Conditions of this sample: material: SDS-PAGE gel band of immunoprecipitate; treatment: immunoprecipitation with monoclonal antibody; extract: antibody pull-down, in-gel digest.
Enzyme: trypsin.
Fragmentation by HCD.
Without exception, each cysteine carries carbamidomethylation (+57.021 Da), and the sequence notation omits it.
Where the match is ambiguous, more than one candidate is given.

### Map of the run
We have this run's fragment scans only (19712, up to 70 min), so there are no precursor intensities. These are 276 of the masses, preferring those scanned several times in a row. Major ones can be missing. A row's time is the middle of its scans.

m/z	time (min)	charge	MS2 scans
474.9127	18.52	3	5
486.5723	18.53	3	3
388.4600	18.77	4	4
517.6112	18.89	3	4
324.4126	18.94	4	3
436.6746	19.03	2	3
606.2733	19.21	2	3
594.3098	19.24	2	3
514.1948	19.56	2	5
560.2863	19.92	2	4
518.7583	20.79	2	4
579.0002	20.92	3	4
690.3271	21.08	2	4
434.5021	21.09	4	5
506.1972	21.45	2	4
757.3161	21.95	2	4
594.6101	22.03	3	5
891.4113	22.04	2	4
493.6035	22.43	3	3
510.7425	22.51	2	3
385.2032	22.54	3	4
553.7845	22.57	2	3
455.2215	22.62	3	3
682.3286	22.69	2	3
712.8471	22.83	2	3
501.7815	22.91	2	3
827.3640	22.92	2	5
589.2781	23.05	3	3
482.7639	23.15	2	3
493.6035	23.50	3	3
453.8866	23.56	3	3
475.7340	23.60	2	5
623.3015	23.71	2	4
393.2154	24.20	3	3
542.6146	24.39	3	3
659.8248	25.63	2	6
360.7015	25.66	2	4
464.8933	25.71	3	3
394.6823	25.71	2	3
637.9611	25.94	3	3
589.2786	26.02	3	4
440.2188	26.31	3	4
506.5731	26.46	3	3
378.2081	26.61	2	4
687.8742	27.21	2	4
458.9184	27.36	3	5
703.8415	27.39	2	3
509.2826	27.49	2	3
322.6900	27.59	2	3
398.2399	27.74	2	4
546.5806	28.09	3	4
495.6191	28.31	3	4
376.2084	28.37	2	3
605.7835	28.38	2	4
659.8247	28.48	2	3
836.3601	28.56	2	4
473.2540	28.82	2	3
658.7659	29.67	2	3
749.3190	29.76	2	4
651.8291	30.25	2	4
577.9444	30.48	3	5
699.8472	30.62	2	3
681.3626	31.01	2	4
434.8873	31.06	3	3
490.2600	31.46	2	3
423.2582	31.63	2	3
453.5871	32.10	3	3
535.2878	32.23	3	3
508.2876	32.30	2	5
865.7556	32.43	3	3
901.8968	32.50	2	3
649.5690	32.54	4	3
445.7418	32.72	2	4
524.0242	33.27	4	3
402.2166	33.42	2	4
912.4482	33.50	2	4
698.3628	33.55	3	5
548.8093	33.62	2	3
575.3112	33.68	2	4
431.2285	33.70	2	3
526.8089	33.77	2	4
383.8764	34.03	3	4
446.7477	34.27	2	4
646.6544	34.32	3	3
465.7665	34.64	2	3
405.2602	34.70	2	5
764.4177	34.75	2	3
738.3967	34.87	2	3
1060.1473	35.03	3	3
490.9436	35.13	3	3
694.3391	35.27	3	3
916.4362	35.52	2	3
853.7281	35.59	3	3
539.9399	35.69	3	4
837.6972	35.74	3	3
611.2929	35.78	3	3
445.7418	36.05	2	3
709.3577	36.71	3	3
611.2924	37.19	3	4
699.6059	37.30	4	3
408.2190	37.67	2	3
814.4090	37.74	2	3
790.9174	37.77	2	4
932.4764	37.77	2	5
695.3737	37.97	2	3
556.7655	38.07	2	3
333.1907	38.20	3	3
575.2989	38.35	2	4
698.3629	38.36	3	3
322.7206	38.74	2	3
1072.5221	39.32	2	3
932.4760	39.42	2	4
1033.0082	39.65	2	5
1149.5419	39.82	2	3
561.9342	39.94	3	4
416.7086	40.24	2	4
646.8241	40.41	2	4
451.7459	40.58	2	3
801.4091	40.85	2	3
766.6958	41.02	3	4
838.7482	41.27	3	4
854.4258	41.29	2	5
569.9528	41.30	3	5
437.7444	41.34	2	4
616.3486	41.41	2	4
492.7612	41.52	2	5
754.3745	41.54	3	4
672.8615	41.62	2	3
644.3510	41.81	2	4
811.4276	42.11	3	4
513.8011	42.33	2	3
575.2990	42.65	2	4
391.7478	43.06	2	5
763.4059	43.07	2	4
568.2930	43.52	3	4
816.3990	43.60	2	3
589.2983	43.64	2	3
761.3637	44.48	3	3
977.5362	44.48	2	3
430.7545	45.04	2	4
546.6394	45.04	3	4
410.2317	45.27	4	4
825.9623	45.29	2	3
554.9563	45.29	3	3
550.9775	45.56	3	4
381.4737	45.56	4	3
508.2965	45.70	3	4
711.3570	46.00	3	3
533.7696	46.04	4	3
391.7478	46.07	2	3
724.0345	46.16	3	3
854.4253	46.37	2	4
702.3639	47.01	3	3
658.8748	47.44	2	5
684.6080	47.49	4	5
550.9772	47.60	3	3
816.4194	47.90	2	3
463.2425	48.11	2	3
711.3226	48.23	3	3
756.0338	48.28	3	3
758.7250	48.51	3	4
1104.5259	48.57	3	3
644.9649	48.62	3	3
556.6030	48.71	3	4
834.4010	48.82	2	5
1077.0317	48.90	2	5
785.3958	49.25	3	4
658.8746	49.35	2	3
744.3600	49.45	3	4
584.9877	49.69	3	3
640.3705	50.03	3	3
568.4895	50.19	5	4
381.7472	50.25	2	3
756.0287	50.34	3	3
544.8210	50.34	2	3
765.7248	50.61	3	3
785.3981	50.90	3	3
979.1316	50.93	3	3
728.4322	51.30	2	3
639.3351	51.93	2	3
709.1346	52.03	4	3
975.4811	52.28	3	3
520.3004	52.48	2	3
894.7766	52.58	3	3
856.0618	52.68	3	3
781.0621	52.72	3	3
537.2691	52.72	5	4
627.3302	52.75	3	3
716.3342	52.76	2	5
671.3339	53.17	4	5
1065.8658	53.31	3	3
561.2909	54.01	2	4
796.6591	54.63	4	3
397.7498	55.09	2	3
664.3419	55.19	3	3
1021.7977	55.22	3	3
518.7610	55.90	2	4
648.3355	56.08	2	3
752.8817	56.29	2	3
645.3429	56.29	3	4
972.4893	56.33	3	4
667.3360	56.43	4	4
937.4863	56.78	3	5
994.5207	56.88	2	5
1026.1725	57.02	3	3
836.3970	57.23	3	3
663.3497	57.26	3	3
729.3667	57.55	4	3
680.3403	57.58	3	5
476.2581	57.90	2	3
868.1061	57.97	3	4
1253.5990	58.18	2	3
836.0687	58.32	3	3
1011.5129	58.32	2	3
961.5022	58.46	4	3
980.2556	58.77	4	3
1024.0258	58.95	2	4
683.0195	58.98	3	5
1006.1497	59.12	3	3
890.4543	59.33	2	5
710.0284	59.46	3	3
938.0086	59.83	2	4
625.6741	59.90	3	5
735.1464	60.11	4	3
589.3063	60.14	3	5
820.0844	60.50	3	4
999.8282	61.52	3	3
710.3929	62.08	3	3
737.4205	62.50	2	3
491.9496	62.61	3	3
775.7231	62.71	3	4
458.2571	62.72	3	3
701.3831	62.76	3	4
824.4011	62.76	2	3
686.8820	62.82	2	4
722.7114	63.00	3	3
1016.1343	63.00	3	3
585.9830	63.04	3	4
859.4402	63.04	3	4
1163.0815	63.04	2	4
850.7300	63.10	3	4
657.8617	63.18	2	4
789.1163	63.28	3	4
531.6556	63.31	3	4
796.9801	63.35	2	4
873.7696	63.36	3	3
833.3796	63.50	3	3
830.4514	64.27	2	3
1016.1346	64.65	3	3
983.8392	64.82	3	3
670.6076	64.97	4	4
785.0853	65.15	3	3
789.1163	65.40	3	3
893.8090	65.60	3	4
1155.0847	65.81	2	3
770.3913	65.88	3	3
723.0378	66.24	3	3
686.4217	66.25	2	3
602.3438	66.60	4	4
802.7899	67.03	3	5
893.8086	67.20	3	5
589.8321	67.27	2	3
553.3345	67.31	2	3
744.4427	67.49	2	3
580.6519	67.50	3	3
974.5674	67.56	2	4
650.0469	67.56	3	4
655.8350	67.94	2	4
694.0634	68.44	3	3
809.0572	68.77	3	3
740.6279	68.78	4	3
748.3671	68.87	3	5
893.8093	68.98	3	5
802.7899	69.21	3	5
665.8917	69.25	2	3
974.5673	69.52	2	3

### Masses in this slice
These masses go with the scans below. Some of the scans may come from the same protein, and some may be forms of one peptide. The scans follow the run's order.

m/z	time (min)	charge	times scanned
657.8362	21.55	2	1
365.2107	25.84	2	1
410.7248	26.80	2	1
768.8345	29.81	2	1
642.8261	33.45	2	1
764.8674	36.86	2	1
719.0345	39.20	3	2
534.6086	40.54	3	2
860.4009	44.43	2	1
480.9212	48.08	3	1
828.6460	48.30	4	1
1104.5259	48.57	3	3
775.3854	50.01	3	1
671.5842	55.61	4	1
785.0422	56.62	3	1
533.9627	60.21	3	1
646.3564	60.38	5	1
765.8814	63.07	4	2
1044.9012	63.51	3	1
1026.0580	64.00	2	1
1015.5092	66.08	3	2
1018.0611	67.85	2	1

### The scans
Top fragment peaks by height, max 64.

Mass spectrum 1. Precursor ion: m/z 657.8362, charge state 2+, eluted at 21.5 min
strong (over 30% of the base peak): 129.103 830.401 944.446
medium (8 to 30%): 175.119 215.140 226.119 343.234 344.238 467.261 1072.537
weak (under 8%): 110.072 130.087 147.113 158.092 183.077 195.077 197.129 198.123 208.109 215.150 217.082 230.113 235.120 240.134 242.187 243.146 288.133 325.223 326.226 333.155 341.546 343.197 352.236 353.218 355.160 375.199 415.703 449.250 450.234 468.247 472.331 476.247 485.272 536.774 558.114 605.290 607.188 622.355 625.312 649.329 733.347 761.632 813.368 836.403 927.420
Putative peptide: ELKNPQETAER - almost certain, 99%
Source protein: Probable arginine--tRNA ligase, mitochondrial (RARS2, Q5T160, Homo sapiens)
Peaks accounted for: 830.401 y7; 944.446 y8; 175.119 y1; 215.140 a2; 343.234 a3; 467.261 b4-H2O; 226.119 PQ internal; 1072.537 y9; 485.272 b4; 476.247 y4; 353.218 b3-H2O; 649.329 precursor-NH3++; 536.774 y9++; 415.703 y7++; 733.347 y6; 605.290 y5; 927.420 y8-NH3; 468.247 b4-NH3; 243.146 KN internal; 198.123 PQ-CO internal; 215.150 KN-CO internal; 813.368 y7-NH3; 158.092 y1-NH3; 355.160 PQE internal; 375.199 y3; 242.187 LK internal

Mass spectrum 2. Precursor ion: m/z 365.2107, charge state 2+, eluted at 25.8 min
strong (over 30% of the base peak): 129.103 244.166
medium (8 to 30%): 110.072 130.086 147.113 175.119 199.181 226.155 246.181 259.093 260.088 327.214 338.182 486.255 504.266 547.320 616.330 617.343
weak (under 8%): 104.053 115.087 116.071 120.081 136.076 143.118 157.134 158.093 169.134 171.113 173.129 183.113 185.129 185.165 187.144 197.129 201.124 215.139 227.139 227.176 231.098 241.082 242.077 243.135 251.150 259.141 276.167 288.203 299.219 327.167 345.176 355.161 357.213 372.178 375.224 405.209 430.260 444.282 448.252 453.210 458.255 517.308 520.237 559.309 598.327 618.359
Putative peptide: LGDSIPK - almost certain, 98%
Source protein: Kinesin-like protein KIF1B (KIF1B, O60333, Homo sapiens)
Peaks accounted for: 244.166 y2; 129.103 y1-H2O; 616.330 y6; 147.113 y1; 226.155 y2-H2O; 130.086 y1-NH3; 260.088 GDS internal; 486.255 b5; 355.161 b4-H2O; 444.282 y4; 559.309 y5; 171.113 b2; 143.118 a2; 242.077 GDS-H2O internal; 227.139 y2-NH3
Probably co-isolated: RVAMIDETR (3+, m/z 364.19): 175.119 y1; 276.167 y2; 327.214 b3; 405.209 y3; 458.255 b4; 520.237 y4

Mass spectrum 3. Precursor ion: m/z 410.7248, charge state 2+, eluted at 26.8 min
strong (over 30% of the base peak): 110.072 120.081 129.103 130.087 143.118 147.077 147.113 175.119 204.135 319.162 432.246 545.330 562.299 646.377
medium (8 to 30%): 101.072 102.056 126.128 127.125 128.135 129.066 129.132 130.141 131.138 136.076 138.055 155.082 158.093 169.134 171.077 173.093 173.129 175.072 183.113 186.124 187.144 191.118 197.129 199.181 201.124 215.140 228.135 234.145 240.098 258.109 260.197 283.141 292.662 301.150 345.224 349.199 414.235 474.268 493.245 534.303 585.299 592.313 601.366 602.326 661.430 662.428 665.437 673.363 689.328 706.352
Putative peptide: SSTLLDGK - almost certain, 99%
Source protein: Kinesin-like protein KIF1B (KIF1B, O60333, Homo sapiens)
Peaks accounted for: 129.103 y1-H2O; 204.135 y2; 432.246 y4; 147.113 y1; 319.162 y3; 545.330 y5; 130.087 y1-NH3; 147.077 a2; 646.377 y6; 258.109 b3-H2O; 186.124 y2-H2O; 175.072 b2; 301.150 y3-H2O; 414.235 y4-H2O

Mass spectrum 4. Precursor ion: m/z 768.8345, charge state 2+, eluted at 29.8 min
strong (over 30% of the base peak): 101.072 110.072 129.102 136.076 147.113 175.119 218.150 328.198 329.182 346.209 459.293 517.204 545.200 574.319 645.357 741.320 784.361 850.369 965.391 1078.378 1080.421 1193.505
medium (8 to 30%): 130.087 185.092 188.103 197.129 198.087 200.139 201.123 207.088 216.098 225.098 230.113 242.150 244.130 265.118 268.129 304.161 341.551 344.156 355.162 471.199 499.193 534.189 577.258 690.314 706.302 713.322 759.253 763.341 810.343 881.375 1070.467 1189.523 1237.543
Putative peptide: NTQIDN[+0.9840]SWGSEER - almost certain, 99%
Source protein: Galectin-9 (LGALS9, O00182, Homo sapiens)
Peaks accounted for: 850.369 y7; 1080.421 y9; 175.119 y1; 101.072 Imm-Q; 1193.505 y10; 965.391 y8; 577.258 y5; 763.341 y6; 216.098 b2; 344.156 b3; 304.161 y2; 188.103 a2; 198.087 b2-H2O

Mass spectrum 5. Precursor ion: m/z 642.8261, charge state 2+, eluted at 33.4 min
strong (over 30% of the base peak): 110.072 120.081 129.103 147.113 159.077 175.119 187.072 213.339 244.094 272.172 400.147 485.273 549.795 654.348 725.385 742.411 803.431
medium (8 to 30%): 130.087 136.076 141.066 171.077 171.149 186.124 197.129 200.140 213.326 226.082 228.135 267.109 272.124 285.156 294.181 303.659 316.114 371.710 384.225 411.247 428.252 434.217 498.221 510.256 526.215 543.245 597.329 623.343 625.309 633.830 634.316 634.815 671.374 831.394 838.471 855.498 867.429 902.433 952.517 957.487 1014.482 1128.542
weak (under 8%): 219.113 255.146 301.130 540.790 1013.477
Putative peptide: GEENLAGWRPR - almost certain, 99%
Source protein: Kinesin-like protein KIF1B (KIF1B, O60333, Homo sapiens) (or a close relative)
Peaks accounted for: 725.385 y6-NH3; 654.348 y5-NH3; 549.795 y9++; 272.172 y2; 187.072 b2; 175.119 y1; 485.273 y8++; 742.411 y6; 159.077 a2; 244.094 EN internal; 671.374 y5; 838.471 y7-NH3; 634.815 precursor-NH3++ iso1; 952.517 y8-NH3; 316.114 b3; 411.247 y3-NH3; 634.316 precursor-NH3++; 428.252 y7++; 543.245 b5; 228.135 NL internal; 526.215 b5-NH3; 855.498 y7; 226.082 EN-H2O internal; 597.329 y4-NH3; 371.710 y6++; 200.140 NL-CO internal; 255.146 y2-NH3; 540.790 y9-H2O++; 1013.477 b9

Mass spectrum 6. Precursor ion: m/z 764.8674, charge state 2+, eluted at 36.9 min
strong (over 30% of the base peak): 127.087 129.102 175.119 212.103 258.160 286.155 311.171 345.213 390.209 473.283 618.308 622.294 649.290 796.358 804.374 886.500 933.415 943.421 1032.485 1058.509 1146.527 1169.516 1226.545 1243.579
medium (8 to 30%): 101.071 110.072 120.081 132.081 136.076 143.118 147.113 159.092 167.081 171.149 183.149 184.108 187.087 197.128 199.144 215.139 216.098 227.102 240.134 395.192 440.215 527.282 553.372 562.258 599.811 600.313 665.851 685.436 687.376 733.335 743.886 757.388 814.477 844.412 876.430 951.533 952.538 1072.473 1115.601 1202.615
Putative peptide: VWPNVEADGSEPTK - almost certain, 99%
Source protein: Phosphatidylinositol 3-kinase catalytic subunit type 3 (PIK3C3, Q8NEB9, Homo sapiens)
Peaks accounted for: 1243.579 y12; 345.213 y3; 933.415 y9; 804.374 y8; 1032.485 y10; 618.308 y6; 1226.545 y12-NH3; 622.294 y12++; 258.160 a2; 129.102 y1-H2O; 1146.527 y11; 286.155 b2; 311.171 PNV internal; 733.335 y7; 440.215 PNVE internal; 159.092 Imm-W; 147.113 y1
Probably co-isolated: VVSQYHELVVQAR (2+, m/z 764.42): 175.119 y1; 199.144 b2; 473.283 y4; 685.436 y6; 814.477 y7; 951.533 y8

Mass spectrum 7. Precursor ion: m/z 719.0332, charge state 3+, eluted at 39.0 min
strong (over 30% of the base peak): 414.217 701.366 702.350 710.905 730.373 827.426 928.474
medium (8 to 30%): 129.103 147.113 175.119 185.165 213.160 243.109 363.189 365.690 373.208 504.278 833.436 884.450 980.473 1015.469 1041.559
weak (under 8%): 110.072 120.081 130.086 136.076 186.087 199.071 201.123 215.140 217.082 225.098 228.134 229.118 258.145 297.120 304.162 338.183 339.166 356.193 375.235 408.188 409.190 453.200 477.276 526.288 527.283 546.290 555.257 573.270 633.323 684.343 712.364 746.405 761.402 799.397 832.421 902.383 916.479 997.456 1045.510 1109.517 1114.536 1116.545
Putative peptide: IVEGQGQSSEVITPPEEISR - almost certain, 99%
Source protein: Kinesin-like protein KIF1B (KIF1B, O60333, Homo sapiens)
Peaks accounted for: 827.426 y7; 414.217 y7++; 928.474 y8; 730.373 y6; 185.165 a2; 1041.559 y9; 1015.469 b10; 175.119 y1; 213.160 b2; 365.690 y6++; 504.278 y4; 243.109 GQG internal; 997.456 b10-H2O; 1114.536 b11; 186.087 GQ internal; 633.323 y5; 229.118 VE internal; 217.082 SE internal; 375.235 y3; 199.071 SE-H2O internal; 799.397 b8; 201.123 IS internal; 712.364 b7; 215.140 IT internal; 527.283 b5; 453.200 PPEE internal

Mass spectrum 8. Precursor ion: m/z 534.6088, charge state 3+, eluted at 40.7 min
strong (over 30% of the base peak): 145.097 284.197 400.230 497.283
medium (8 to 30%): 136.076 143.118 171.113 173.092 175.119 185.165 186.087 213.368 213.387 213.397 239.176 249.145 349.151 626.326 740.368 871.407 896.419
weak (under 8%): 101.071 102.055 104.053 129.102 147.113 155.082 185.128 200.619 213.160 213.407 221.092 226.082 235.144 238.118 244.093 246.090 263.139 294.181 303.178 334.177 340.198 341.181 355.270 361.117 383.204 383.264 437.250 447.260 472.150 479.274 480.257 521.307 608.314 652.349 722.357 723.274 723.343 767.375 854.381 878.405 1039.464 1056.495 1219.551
Putative peptide: VALVYGQMNEPPGAR - almost certain, 99%
Source protein: ATP synthase F(1) complex subunit beta, mitochondrial (ATP5F1B, P06576, Homo sapiens) (or a close relative)
Peaks accounted for: 497.283 y5; 400.230 y4; 284.197 b3; 171.113 b2; 740.368 y7; 249.145 y5++; 136.076 Imm-Y; 143.118 a2; 626.326 y6; 871.407 y8; 175.119 y1; 349.151 YGQ internal; 185.165 LV-CO internal; 186.087 GQ internal; 101.071 Imm-Q; 1056.495 y10; 480.257 y5-NH3; 104.053 Imm-M; 303.178 y3; 355.270 a4; 244.093 NE internal; 246.090 MN internal; 383.264 b4; 213.160 LV internal; 383.204 y4-NH3; 235.144 VY-CO internal; 854.381 y8-NH3; 608.314 y6-H2O; 723.343 y7-NH3; 185.128 AL internal; 263.139 VY internal; 226.082 NE-H2O internal; 102.055 Imm-E; 1219.551 y11; 447.260 ALVY internal; 200.619 y4++; 1039.464 y10-NH3; 221.092 YG internal; 155.082 PG internal; 722.357 y7-H2O

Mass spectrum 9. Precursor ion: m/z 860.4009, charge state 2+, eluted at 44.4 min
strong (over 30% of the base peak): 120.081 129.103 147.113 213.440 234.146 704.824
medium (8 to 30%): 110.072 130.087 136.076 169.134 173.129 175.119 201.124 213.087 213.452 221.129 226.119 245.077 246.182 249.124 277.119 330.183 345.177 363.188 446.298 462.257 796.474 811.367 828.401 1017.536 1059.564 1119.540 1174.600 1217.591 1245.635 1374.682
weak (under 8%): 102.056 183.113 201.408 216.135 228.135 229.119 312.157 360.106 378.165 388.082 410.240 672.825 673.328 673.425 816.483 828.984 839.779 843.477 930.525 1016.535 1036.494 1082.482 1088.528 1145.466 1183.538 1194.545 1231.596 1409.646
Putative peptide: VPDPQM[+15.9949]SMENLVESK - highly likely, 95%
Source protein: Phosphatidylinositol 3-kinase catalytic subunit type 3 (PIK3C3, Q8NEB9, Homo sapiens)
Peaks accounted for: 129.103 y1-H2O; 147.113 y1; 234.146 y2; 704.824 y12++; 130.087 y1-NH3; 363.188 y3; 462.257 y4; 828.401 precursor-CH4SO++; 345.177 y3-H2O; 169.134 a2; 1119.540 y10-CH4SO; 673.328 y12-CH4SO++ iso1; 1145.466 b10; 312.157 b3; 216.135 y2-H2O; 1036.494 y9; 1183.538 y10; 672.825 y12-CH4SO++; 102.056 Imm-E; 1194.545 b11-CH4SO

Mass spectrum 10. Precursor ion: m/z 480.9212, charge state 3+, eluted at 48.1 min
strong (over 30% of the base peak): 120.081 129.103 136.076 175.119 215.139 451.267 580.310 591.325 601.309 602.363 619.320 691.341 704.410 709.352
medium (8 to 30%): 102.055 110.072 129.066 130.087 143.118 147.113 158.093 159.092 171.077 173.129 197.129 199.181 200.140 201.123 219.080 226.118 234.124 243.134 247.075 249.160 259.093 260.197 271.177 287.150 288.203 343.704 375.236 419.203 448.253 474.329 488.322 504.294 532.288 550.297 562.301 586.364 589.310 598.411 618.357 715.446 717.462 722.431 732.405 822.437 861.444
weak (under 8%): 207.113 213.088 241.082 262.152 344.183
Putative peptide: FRDLSIEEYIR - almost certain, 99%
Source protein: Probable arginine--tRNA ligase, mitochondrial (RARS2, Q5T160, Homo sapiens)
Peaks accounted for: 619.320 b5; 709.352 y5; 580.310 y4; 175.119 y1; 451.267 y3; 601.309 b5-H2O; 136.076 Imm-Y; 120.081 Imm-F; 704.410 a6; 215.139 IE-CO internal; 591.325 a5; 691.341 y5-H2O; 288.203 y2; 732.405 b6; 419.203 b3; 102.055 Imm-E; 271.177 y2-NH3; 861.444 b7; 201.123 LS internal; 158.093 y1-NH3; 532.288 b4; 562.301 y4-H2O; 173.129 LS-CO internal; 243.134 IE internal; 259.093 EE internal; 287.150 b2-NH3; 504.294 a4; 822.437 y6; 241.082 EE-H2O internal

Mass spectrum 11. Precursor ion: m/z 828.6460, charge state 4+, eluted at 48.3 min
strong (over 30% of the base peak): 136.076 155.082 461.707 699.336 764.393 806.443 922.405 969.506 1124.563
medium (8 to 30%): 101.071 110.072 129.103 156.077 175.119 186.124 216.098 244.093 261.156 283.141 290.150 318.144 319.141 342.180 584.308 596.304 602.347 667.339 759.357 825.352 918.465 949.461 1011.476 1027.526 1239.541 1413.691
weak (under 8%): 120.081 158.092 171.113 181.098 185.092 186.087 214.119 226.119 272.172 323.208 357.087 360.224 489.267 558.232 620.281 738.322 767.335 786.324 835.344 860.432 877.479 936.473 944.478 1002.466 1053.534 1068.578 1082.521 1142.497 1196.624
Putative peptide: NAPPFLEDPSQLPPKDGTPAPGYPSYQQYH - highly likely, 90%
Source protein: Mitochondrial import inner membrane translocase subunit Tim17-B (TIMM17B, O60830, Homo sapiens)
Peaks accounted for: 922.405 y7; 136.076 Imm-Y; 461.707 y7++; 699.336 PPFLED internal; 318.144 PGY internal; 596.304 PPKDGT internal; 825.352 y6; 110.072 Imm-H; 584.308 PPFLE internal; 319.141 y2; 156.077 y1; 1239.541 y10; 101.071 Imm-Q; 342.180 PPF internal; 283.141 b3; 186.087 b2; 767.335 PSYQQY internal; 558.232 y4-NH3; 738.322 y5; 120.081 Imm-F; 323.208 PPK internal; 1142.497 y9; 226.119 APG internal; 620.281 y10++; 158.092 a2

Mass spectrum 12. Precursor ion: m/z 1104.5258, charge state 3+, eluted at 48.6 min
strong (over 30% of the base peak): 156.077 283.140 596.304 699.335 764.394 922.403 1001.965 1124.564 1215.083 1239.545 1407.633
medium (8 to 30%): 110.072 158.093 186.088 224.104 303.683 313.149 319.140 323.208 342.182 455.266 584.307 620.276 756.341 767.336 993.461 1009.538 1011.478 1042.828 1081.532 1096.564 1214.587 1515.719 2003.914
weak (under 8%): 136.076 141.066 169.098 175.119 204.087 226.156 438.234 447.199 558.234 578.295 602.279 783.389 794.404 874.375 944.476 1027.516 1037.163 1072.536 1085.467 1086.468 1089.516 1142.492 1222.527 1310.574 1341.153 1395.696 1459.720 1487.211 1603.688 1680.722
The same neutral mass as scan 11, at another charge and at about the same time. The peaks in common include scan 11's b2, b3, y1, y2, y7, y9, y10 and y10++.
Putative peptide: NAPPFLEDPSQLPPKDGTPAPGYPSYQQYH - highly likely, 90%
Source protein: Mitochondrial import inner membrane translocase subunit Tim17-B (TIMM17B, O60830, Homo sapiens)
Peaks accounted for: 699.335 PPFLED internal; 922.403 y7; 1239.545 y10; 596.304 PPKDGT internal; 1001.965 y18++; 156.077 y1; 1407.633 y12; 283.140 b3; 455.266 PPFL internal; 319.140 y2; 158.093 a2; 584.307 PPFLE internal; 110.072 Imm-H; 620.276 y10++; 224.104 y3++; 342.182 PPF internal; 1042.828 y28+++; 323.208 PPK internal; 993.461 y18-NH3++; 186.088 b2; 313.149 PSQ internal; 767.336 PSYQQY internal; 1214.587 y22++; 447.199 y3; 438.234 PPKD internal; 1086.468 y8 iso1; 602.279 PFLED internal; 558.234 y4-NH3; 1310.574 y11; 226.156 PK internal; 136.076 Imm-Y; 1222.527 y10-NH3; 169.098 AP internal; 1680.722 y15; 1085.467 y8; 1142.492 y9

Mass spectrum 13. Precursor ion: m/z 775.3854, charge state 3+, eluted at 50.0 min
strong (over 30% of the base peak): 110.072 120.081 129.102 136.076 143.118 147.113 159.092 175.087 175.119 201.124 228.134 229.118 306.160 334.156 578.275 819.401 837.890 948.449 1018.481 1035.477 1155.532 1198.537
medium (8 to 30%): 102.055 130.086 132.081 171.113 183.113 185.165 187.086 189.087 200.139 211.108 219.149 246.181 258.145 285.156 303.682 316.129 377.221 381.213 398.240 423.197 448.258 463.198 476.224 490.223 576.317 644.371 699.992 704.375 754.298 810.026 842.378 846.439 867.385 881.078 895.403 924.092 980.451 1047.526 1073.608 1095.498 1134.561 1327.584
Putative peptide: GIINLSTAQVEYSEDQQAMVK - almost certain, 99%
Source protein: Kinesin-like protein KIF1B (KIF1B, O60333, Homo sapiens)
Peaks accounted for: 136.076 Imm-Y; 129.102 y1-H2O; 1035.477 y9; 147.113 y1; 143.118 a2; 948.449 y8; 1198.537 y10; 819.401 y7; 171.113 b2; 448.258 y4; 130.086 y1-NH3; 704.375 y6; 398.240 b4; 377.221 y3; 1327.584 y11; 246.181 y2; 381.213 b4-NH3; 102.055 Imm-E; 576.317 y5
Probably co-isolated: FWEVISDEHGIDPTGTYHGDSDLQLDR (4+, m/z 776.36): 175.119 y1; 334.156 b2; 463.198 b3; 644.371 y5; 1018.481 y9; 1155.532 y10

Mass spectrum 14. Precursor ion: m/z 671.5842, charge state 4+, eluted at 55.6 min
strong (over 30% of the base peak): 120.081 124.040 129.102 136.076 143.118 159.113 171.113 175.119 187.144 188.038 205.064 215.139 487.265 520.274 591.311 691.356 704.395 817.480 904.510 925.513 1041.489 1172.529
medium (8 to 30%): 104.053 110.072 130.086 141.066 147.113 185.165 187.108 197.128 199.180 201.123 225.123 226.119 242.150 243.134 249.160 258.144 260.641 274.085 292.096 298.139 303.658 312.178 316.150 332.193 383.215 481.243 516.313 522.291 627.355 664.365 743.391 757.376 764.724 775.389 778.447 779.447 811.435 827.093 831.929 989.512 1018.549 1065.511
Putative peptide: no peptide assigned
Seems to contain ions of: GM[+15.9949]SVSDLADKLSTDDLNSLIAHAHR (4+, m/z 671.33): 175.119 y1; 205.064 b2; 292.096 b3; 312.178 y2; 383.215 y3; 520.274 y4; 591.311 y5; 704.395 y6; 817.480 y7; 904.510 y8; 1018.549 y9

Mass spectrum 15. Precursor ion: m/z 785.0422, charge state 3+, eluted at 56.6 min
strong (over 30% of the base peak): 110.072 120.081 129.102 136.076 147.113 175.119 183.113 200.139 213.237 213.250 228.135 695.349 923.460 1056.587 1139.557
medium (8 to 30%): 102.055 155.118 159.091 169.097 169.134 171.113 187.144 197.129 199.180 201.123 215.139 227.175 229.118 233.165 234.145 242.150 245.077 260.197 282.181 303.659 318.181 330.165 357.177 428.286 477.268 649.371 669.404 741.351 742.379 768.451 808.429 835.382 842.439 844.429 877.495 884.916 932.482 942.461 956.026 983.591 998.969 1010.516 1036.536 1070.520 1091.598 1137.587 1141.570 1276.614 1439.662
Putative peptide: NLEDLVTEYHGNFSAWSGVSK - almost certain, 99%
Source protein: Cytokine receptor common subunit gamma (IL2RG, P31785, Homo sapiens)
Peaks accounted for: 200.139 a2; 120.081 Imm-F; 1139.557 y11; 129.102 y1-H2O; 136.076 Imm-Y; 110.072 Imm-H; 147.113 y1; 228.135 b2; 234.145 y2; 835.382 y15++; 477.268 y5; 102.055 Imm-E; 159.091 Imm-W; 884.916 y16++; 357.177 b3; 1439.662 y13; 998.969 y18++; 1276.614 y12; 330.165 VTE internal

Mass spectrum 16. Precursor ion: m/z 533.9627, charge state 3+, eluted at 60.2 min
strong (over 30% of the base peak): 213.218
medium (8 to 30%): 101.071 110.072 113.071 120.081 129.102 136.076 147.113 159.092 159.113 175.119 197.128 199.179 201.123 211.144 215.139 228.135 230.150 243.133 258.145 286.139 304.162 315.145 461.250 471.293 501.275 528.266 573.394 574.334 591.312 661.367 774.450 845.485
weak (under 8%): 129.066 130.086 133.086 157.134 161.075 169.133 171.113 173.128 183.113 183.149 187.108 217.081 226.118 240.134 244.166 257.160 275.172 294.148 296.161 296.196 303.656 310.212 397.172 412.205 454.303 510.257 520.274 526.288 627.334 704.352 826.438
Putative peptide: LELGDVQALSLWQK - almost certain, 99%
Source protein: Probable arginine--tRNA ligase, mitochondrial (RARS2, Q5T160, Homo sapiens)
Peaks accounted for: 661.367 y5; 215.139 a2; 129.102 y1-H2O; 243.133 b2; 159.092 Imm-W; 528.266 b5; 845.485 y7; 258.145 y2-NH3; 286.139 LGD internal; 461.250 y3; 147.113 y1; 101.071 Imm-Q; 574.334 y4; 774.450 y6; 627.334 b6; 257.160 y2-H2O; 130.086 y1-NH3; 510.257 b5-H2O; 275.172 y2

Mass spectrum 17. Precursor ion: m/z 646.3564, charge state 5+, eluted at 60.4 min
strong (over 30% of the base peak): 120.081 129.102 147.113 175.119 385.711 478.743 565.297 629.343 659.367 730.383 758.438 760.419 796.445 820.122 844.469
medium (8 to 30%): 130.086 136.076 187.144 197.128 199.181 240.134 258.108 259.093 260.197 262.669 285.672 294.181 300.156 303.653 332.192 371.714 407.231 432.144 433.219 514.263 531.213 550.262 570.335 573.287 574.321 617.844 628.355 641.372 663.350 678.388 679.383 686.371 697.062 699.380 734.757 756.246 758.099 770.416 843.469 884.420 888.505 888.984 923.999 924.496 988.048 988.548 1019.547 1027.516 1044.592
Putative peptide: not identified

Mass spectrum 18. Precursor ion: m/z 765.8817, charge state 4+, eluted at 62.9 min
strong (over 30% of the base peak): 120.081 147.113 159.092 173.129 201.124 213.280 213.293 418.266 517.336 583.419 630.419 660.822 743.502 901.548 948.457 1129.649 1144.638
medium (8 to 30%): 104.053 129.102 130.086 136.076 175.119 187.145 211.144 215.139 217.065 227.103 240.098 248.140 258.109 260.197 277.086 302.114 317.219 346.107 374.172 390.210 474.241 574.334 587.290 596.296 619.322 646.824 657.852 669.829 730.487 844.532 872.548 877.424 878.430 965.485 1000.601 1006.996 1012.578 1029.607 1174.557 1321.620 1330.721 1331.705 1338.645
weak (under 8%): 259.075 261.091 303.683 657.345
Putative peptide: QFAPIHAEAPEFMEM[+15.9949]SVEQEILVTGIK - about even, 55%; QFAPIHAEAPEFM[+15.9949]EMSVEQEILVTGIK - about even, 45%
Source protein: ATP synthase F(1) complex subunit beta, mitochondrial (ATP5F1B, P06576, Homo sapiens)
Peaks accounted for under the best match: 120.081 Imm-F; 1129.649 y10; 418.266 y4; 948.457 b9-NH3; 147.113 y1; 517.336 y5; 630.419 y6; 201.124 y4-NH3++; 660.822 b12-H2O++; 743.502 y7; 669.829 b12++; 260.197 y2; 872.548 y8; 129.102 y1-H2O; 1174.557 b11-NH3; 374.172 PEF internal; 317.219 y3; 1000.601 y9; 130.086 y1-NH3; 227.103 PE internal; 587.290 b11-H2O++; 258.109 EQ internal; 240.098 EQ-H2O internal; 877.424 b8-NH3; 965.485 b9; 277.086 EM[+15.9949] internal; 619.322 PIHAEA internal; 104.053 Imm-M; 1321.620 b12-NH3; 211.144 PI internal; 248.140 a2; 474.241 b9-H2O++; 596.296 b11++; 1338.645 b12; 261.091 ME internal; 259.075 EM[+15.9949]-H2O internal

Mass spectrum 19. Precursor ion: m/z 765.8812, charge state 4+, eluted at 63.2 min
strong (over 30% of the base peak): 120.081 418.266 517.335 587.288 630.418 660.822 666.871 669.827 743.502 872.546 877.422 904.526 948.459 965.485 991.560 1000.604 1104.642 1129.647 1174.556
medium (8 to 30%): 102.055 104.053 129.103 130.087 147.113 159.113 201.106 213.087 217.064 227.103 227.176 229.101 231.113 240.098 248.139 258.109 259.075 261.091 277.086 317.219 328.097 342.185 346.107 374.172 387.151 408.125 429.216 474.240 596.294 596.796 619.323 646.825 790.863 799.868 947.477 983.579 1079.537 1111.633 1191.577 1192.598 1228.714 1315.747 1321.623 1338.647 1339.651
Putative peptide: QFAPIHAEAPEFMEM[+15.9949]SVEQEILVTGIK - more likely than not, 80%; QFAPIHAEAPEFM[+15.9949]EMSVEQEILVTGIK - less likely, 15%
Source protein: ATP synthase F(1) complex subunit beta, mitochondrial (ATP5F1B, P06576, Homo sapiens)
Peaks accounted for under the best match: 1129.647 y10; 948.459 b9-NH3; 418.266 y4; 630.418 y6; 120.081 Imm-F; 743.502 y7; 517.335 y5; 1000.604 y9; 872.546 y8; 660.822 b12-H2O++; 1174.556 b11-NH3; 669.827 b12++; 877.422 b8-NH3; 587.288 b11-H2O++; 965.485 b9; 227.103 PE internal; 374.172 PEF internal; 240.098 EQ-H2O internal; 317.219 y3; 147.113 y1; 947.477 b9-H2O; 227.176 IL internal; 258.109 EQ internal; 596.796 b11++ iso1; 596.294 b11++; 1191.577 b11; 277.086 EM[+15.9949] internal; 104.053 Imm-M; 1111.633 y10-H2O; 1321.623 b12-NH3; 474.240 b9-H2O++; 259.075 EM[+15.9949]-H2O internal; 619.323 PIHAEA internal; 248.139 a2; 261.091 ME internal; 790.863 b14-H2O++; 129.103 y1-H2O; 130.087 y1-NH3; 983.579 y9-NH3; 1315.747 y12; 1228.714 y11; 159.113 y3++; 799.868 b14++; 1339.651 b12 iso1; 387.151 EQE internal; 1338.647 b12; 102.055 Imm-E; 408.125 MEM[+15.9949] internal

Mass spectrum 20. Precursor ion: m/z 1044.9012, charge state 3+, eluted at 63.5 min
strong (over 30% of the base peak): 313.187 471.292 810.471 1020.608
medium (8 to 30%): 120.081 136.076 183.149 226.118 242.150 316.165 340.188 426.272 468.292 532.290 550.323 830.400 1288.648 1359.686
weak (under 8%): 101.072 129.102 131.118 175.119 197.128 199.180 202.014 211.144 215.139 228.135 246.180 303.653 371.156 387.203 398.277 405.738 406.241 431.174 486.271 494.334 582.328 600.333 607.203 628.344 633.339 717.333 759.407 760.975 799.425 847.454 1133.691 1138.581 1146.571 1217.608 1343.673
Putative peptide: LQALLGDNEKM[+15.9949]NLSDVELIPLPLEPQVK - highly likely, 90%
Source protein: Phosphatidylinositol 3-kinase catalytic subunit type 3 (PIK3C3, Q8NEB9, Homo sapiens)
Peaks accounted for: 1020.608 y9; 471.292 y4; 810.471 y7; 313.187 b3; 242.150 b2; 426.272 b4; 183.149 IP-CO internal; 550.323 PLPLE internal; 226.118 PQ internal; 340.188 PLE internal; 211.144 IP internal; 406.241 y7++ iso1; 405.738 y7++; 1133.691 y10; 129.102 y1-H2O; 398.277 a4; 600.333 y5; 582.328 y5-H2O; 101.072 Imm-Q; 246.180 y2; 431.174 SDVE internal; 228.135 NL internal

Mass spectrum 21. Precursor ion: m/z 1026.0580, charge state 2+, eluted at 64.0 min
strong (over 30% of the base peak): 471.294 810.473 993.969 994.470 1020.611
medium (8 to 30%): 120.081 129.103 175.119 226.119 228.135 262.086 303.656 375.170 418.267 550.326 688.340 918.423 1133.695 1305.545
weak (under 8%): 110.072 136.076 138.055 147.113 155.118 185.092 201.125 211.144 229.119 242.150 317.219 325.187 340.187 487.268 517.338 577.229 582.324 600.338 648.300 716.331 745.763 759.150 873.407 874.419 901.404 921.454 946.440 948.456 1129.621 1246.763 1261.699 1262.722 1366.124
Against scan 20, this peptide measures about 1081.58 Da lighter. Recurring here: that scan's y4, y5, y7, y9 and y10.
Putative peptide: M[+15.9949]NLSDVELIPLPLEPQVK - almost certain, 99%
Source protein: Phosphatidylinositol 3-kinase catalytic subunit type 3 (PIK3C3, Q8NEB9, Homo sapiens)
Peaks accounted for: 1020.611 y9; 471.294 y4; 810.473 y7; 375.170 b3; 262.086 b2; 1133.695 y10; 129.103 y1-H2O; 226.119 PQ internal; 228.135 NL internal; 550.326 PLPLE internal; 918.423 b8; 340.187 PLE internal; 577.229 b5; 325.187 PQV internal; 211.144 IP internal; 901.404 b8-NH3; 600.338 y5; 147.113 y1; 229.119 VE internal; 582.324 y5-H2O; 201.125 LS internal

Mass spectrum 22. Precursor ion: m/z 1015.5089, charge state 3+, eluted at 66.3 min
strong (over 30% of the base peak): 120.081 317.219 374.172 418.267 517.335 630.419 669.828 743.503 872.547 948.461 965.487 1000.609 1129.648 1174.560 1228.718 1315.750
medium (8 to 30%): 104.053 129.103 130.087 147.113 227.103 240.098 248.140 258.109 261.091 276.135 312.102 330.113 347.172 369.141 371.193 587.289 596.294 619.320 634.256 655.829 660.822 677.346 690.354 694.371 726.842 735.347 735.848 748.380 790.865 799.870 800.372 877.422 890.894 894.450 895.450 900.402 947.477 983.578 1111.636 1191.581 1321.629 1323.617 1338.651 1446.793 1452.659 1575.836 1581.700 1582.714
Putative peptide: QFAPIHAEAPEFMEMSVEQEILVTGIK - almost certain, 99%
Source protein: ATP synthase F(1) complex subunit beta, mitochondrial (ATP5F1B, P06576, Homo sapiens)
Peaks accounted for: 1129.648 y10; 418.267 y4; 948.461 b9-NH3; 120.081 Imm-F; 630.419 y6; 517.335 y5; 1315.750 y12; 965.487 b9; 1000.609 y9; 872.547 y8; 743.503 y7; 1174.560 b11-NH3; 669.828 b12++; 317.219 y3; 374.172 PEF internal; 1228.718 y11; 227.103 PE internal; 1321.629 b12-NH3; 619.320 PIHAEA internal; 261.091 ME internal; 147.113 y1; 1191.581 b11; 1338.651 b12; 877.422 b8-NH3; 1446.793 y13; 800.372 b14++ iso1; 634.256 PEFME internal; 596.294 b11++; 587.289 b11-H2O++; 347.172 b3; 276.135 b2; 790.865 b14-H2O++; 799.870 b14++; 104.053 Imm-M; 258.109 EQ internal; 660.822 b12-H2O++; 983.578 y9-NH3; 248.140 a2; 1111.636 y10-H2O; 947.477 b9-H2O; 1575.836 y14; 735.848 b13++ iso1; 748.380 b7-NH3; 371.193 QEI internal; 240.098 EQ-H2O internal; 895.450 b8 iso1; 1452.659 b13-NH3; 894.450 b8; 1582.714 b14-NH3 iso1; 726.842 b13-NH3++; 130.087 y1-NH3; 900.402 b16-NH3++; 677.346 b6-NH3; 694.371 b6; 129.103 y1-H2O; 1581.700 b14-NH3; 735.347 b13++

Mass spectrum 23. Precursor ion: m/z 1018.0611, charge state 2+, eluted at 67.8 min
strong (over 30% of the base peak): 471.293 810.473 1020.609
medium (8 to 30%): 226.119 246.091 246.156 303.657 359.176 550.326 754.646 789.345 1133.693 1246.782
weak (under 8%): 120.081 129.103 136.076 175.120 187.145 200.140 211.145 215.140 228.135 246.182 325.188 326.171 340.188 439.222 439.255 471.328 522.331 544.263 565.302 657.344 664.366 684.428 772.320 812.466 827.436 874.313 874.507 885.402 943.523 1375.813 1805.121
Against scan 21, this peptide measures about 15.99 Da lighter. Recurring here: that scan's y4, y7, y9 and y10. Shifted by that mass: that scan's b2 to 246.091, b3 to 359.176.
Putative peptide: MNLSDVELIPLPLEPQVK - almost certain, 99%
Source protein: Phosphatidylinositol 3-kinase catalytic subunit type 3 (PIK3C3, Q8NEB9, Homo sapiens)
Peaks accounted for: 1020.609 y9; 471.293 y4; 810.473 y7; 1133.693 y10; 246.091 b2; 550.326 PLPLE internal; 789.345 b7; 226.119 PQ internal; 1246.782 y11; 359.176 b3; 340.188 PLE internal; 1375.813 y12; 228.135 NL internal; 772.320 b7-NH3; 211.145 IP internal; 325.188 PQV internal; 129.103 y1-H2O; 200.140 NL-CO internal; 246.182 y2; 565.302 PLEPQ internal; 885.402 b8-NH3; 664.366 PLEPQV internal

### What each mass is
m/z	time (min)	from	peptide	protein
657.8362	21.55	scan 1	ELKNPQETAER	RARS2
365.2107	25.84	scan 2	LGDSIPK	KIF1B
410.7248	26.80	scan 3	SSTLLDGK	KIF1B
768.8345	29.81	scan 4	NTQIDN[+0.9840]SWGSEER	LGALS9
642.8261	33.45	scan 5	GEENLAGWRPR	KIF1B (or a close relative)
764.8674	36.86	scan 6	VWPNVEADGSEPTK	PIK3C3
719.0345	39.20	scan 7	IVEGQGQSSEVITPPEEISR	KIF1B
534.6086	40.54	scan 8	VALVYGQMNEPPGAR	ATP5F1B (or a close relative)
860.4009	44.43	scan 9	VPDPQM[+15.9949]SMENLVESK	PIK3C3
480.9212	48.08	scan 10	FRDLSIEEYIR	RARS2
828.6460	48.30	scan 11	NAPPFLEDPSQLPPKDGTPAPGYPSYQQYH	TIMM17B
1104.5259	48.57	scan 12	NAPPFLEDPSQLPPKDGTPAPGYPSYQQYH	TIMM17B
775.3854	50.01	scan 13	GIINLSTAQVEYSEDQQAMVK	KIF1B
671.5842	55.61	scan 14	unlabelled	-
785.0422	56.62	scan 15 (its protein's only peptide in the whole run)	NLEDLVTEYHGNFSAWSGVSK	IL2RG (rests on one peptide)
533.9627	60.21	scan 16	LELGDVQALSLWQK	RARS2
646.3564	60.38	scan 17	unlabelled	-
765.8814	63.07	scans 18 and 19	QFAPIHAEAPEFMEM[+15.9949]SVEQEILVTGIK (site uncertain)	ATP5F1B
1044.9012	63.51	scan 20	LQALLGDNEKM[+15.9949]NLSDVELIPLPLEPQVK	PIK3C3
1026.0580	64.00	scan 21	M[+15.9949]NLSDVELIPLPLEPQVK	PIK3C3
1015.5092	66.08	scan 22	QFAPIHAEAPEFMEMSVEQEILVTGIK	ATP5F1B
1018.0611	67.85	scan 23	MNLSDVELIPLPLEPQVK	PIK3C3

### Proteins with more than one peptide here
- Scans 1, 10 and 16: 3 peptides of Probable arginine--tRNA ligase, mitochondrial (RARS2, Q5T160, Homo sapiens). These scans cover residues 230-254 and 416-426 of its 578 residues.
- Scans 2, 3, 5, 7 and 13: 5 peptides of Kinesin-like protein KIF1B (KIF1B, O60333, Homo sapiens). These scans cover residues 1063-1082, 1090-1097, 1474-1484, 1518-1524 and 1743-1763 of its 1816 residues. 1 of the peptides could also come from a close relative.
- Scans 6, 9, 20, 21 and 23: 4 peptides of Phosphatidylinositol 3-kinase catalytic subunit type 3 (PIK3C3, Q8NEB9, Homo sapiens). These scans cover residues 145-158, 255-269 and 573-600 of its 887 residues.
- Scans 8, 18, 19 and 22: 2 peptides of ATP synthase F(1) complex subunit beta, mitochondrial (ATP5F1B, P06576, Homo sapiens). These scans cover residues 162-188 and 265-279 of its 529 residues. 1 of the peptides could also come from a close relative.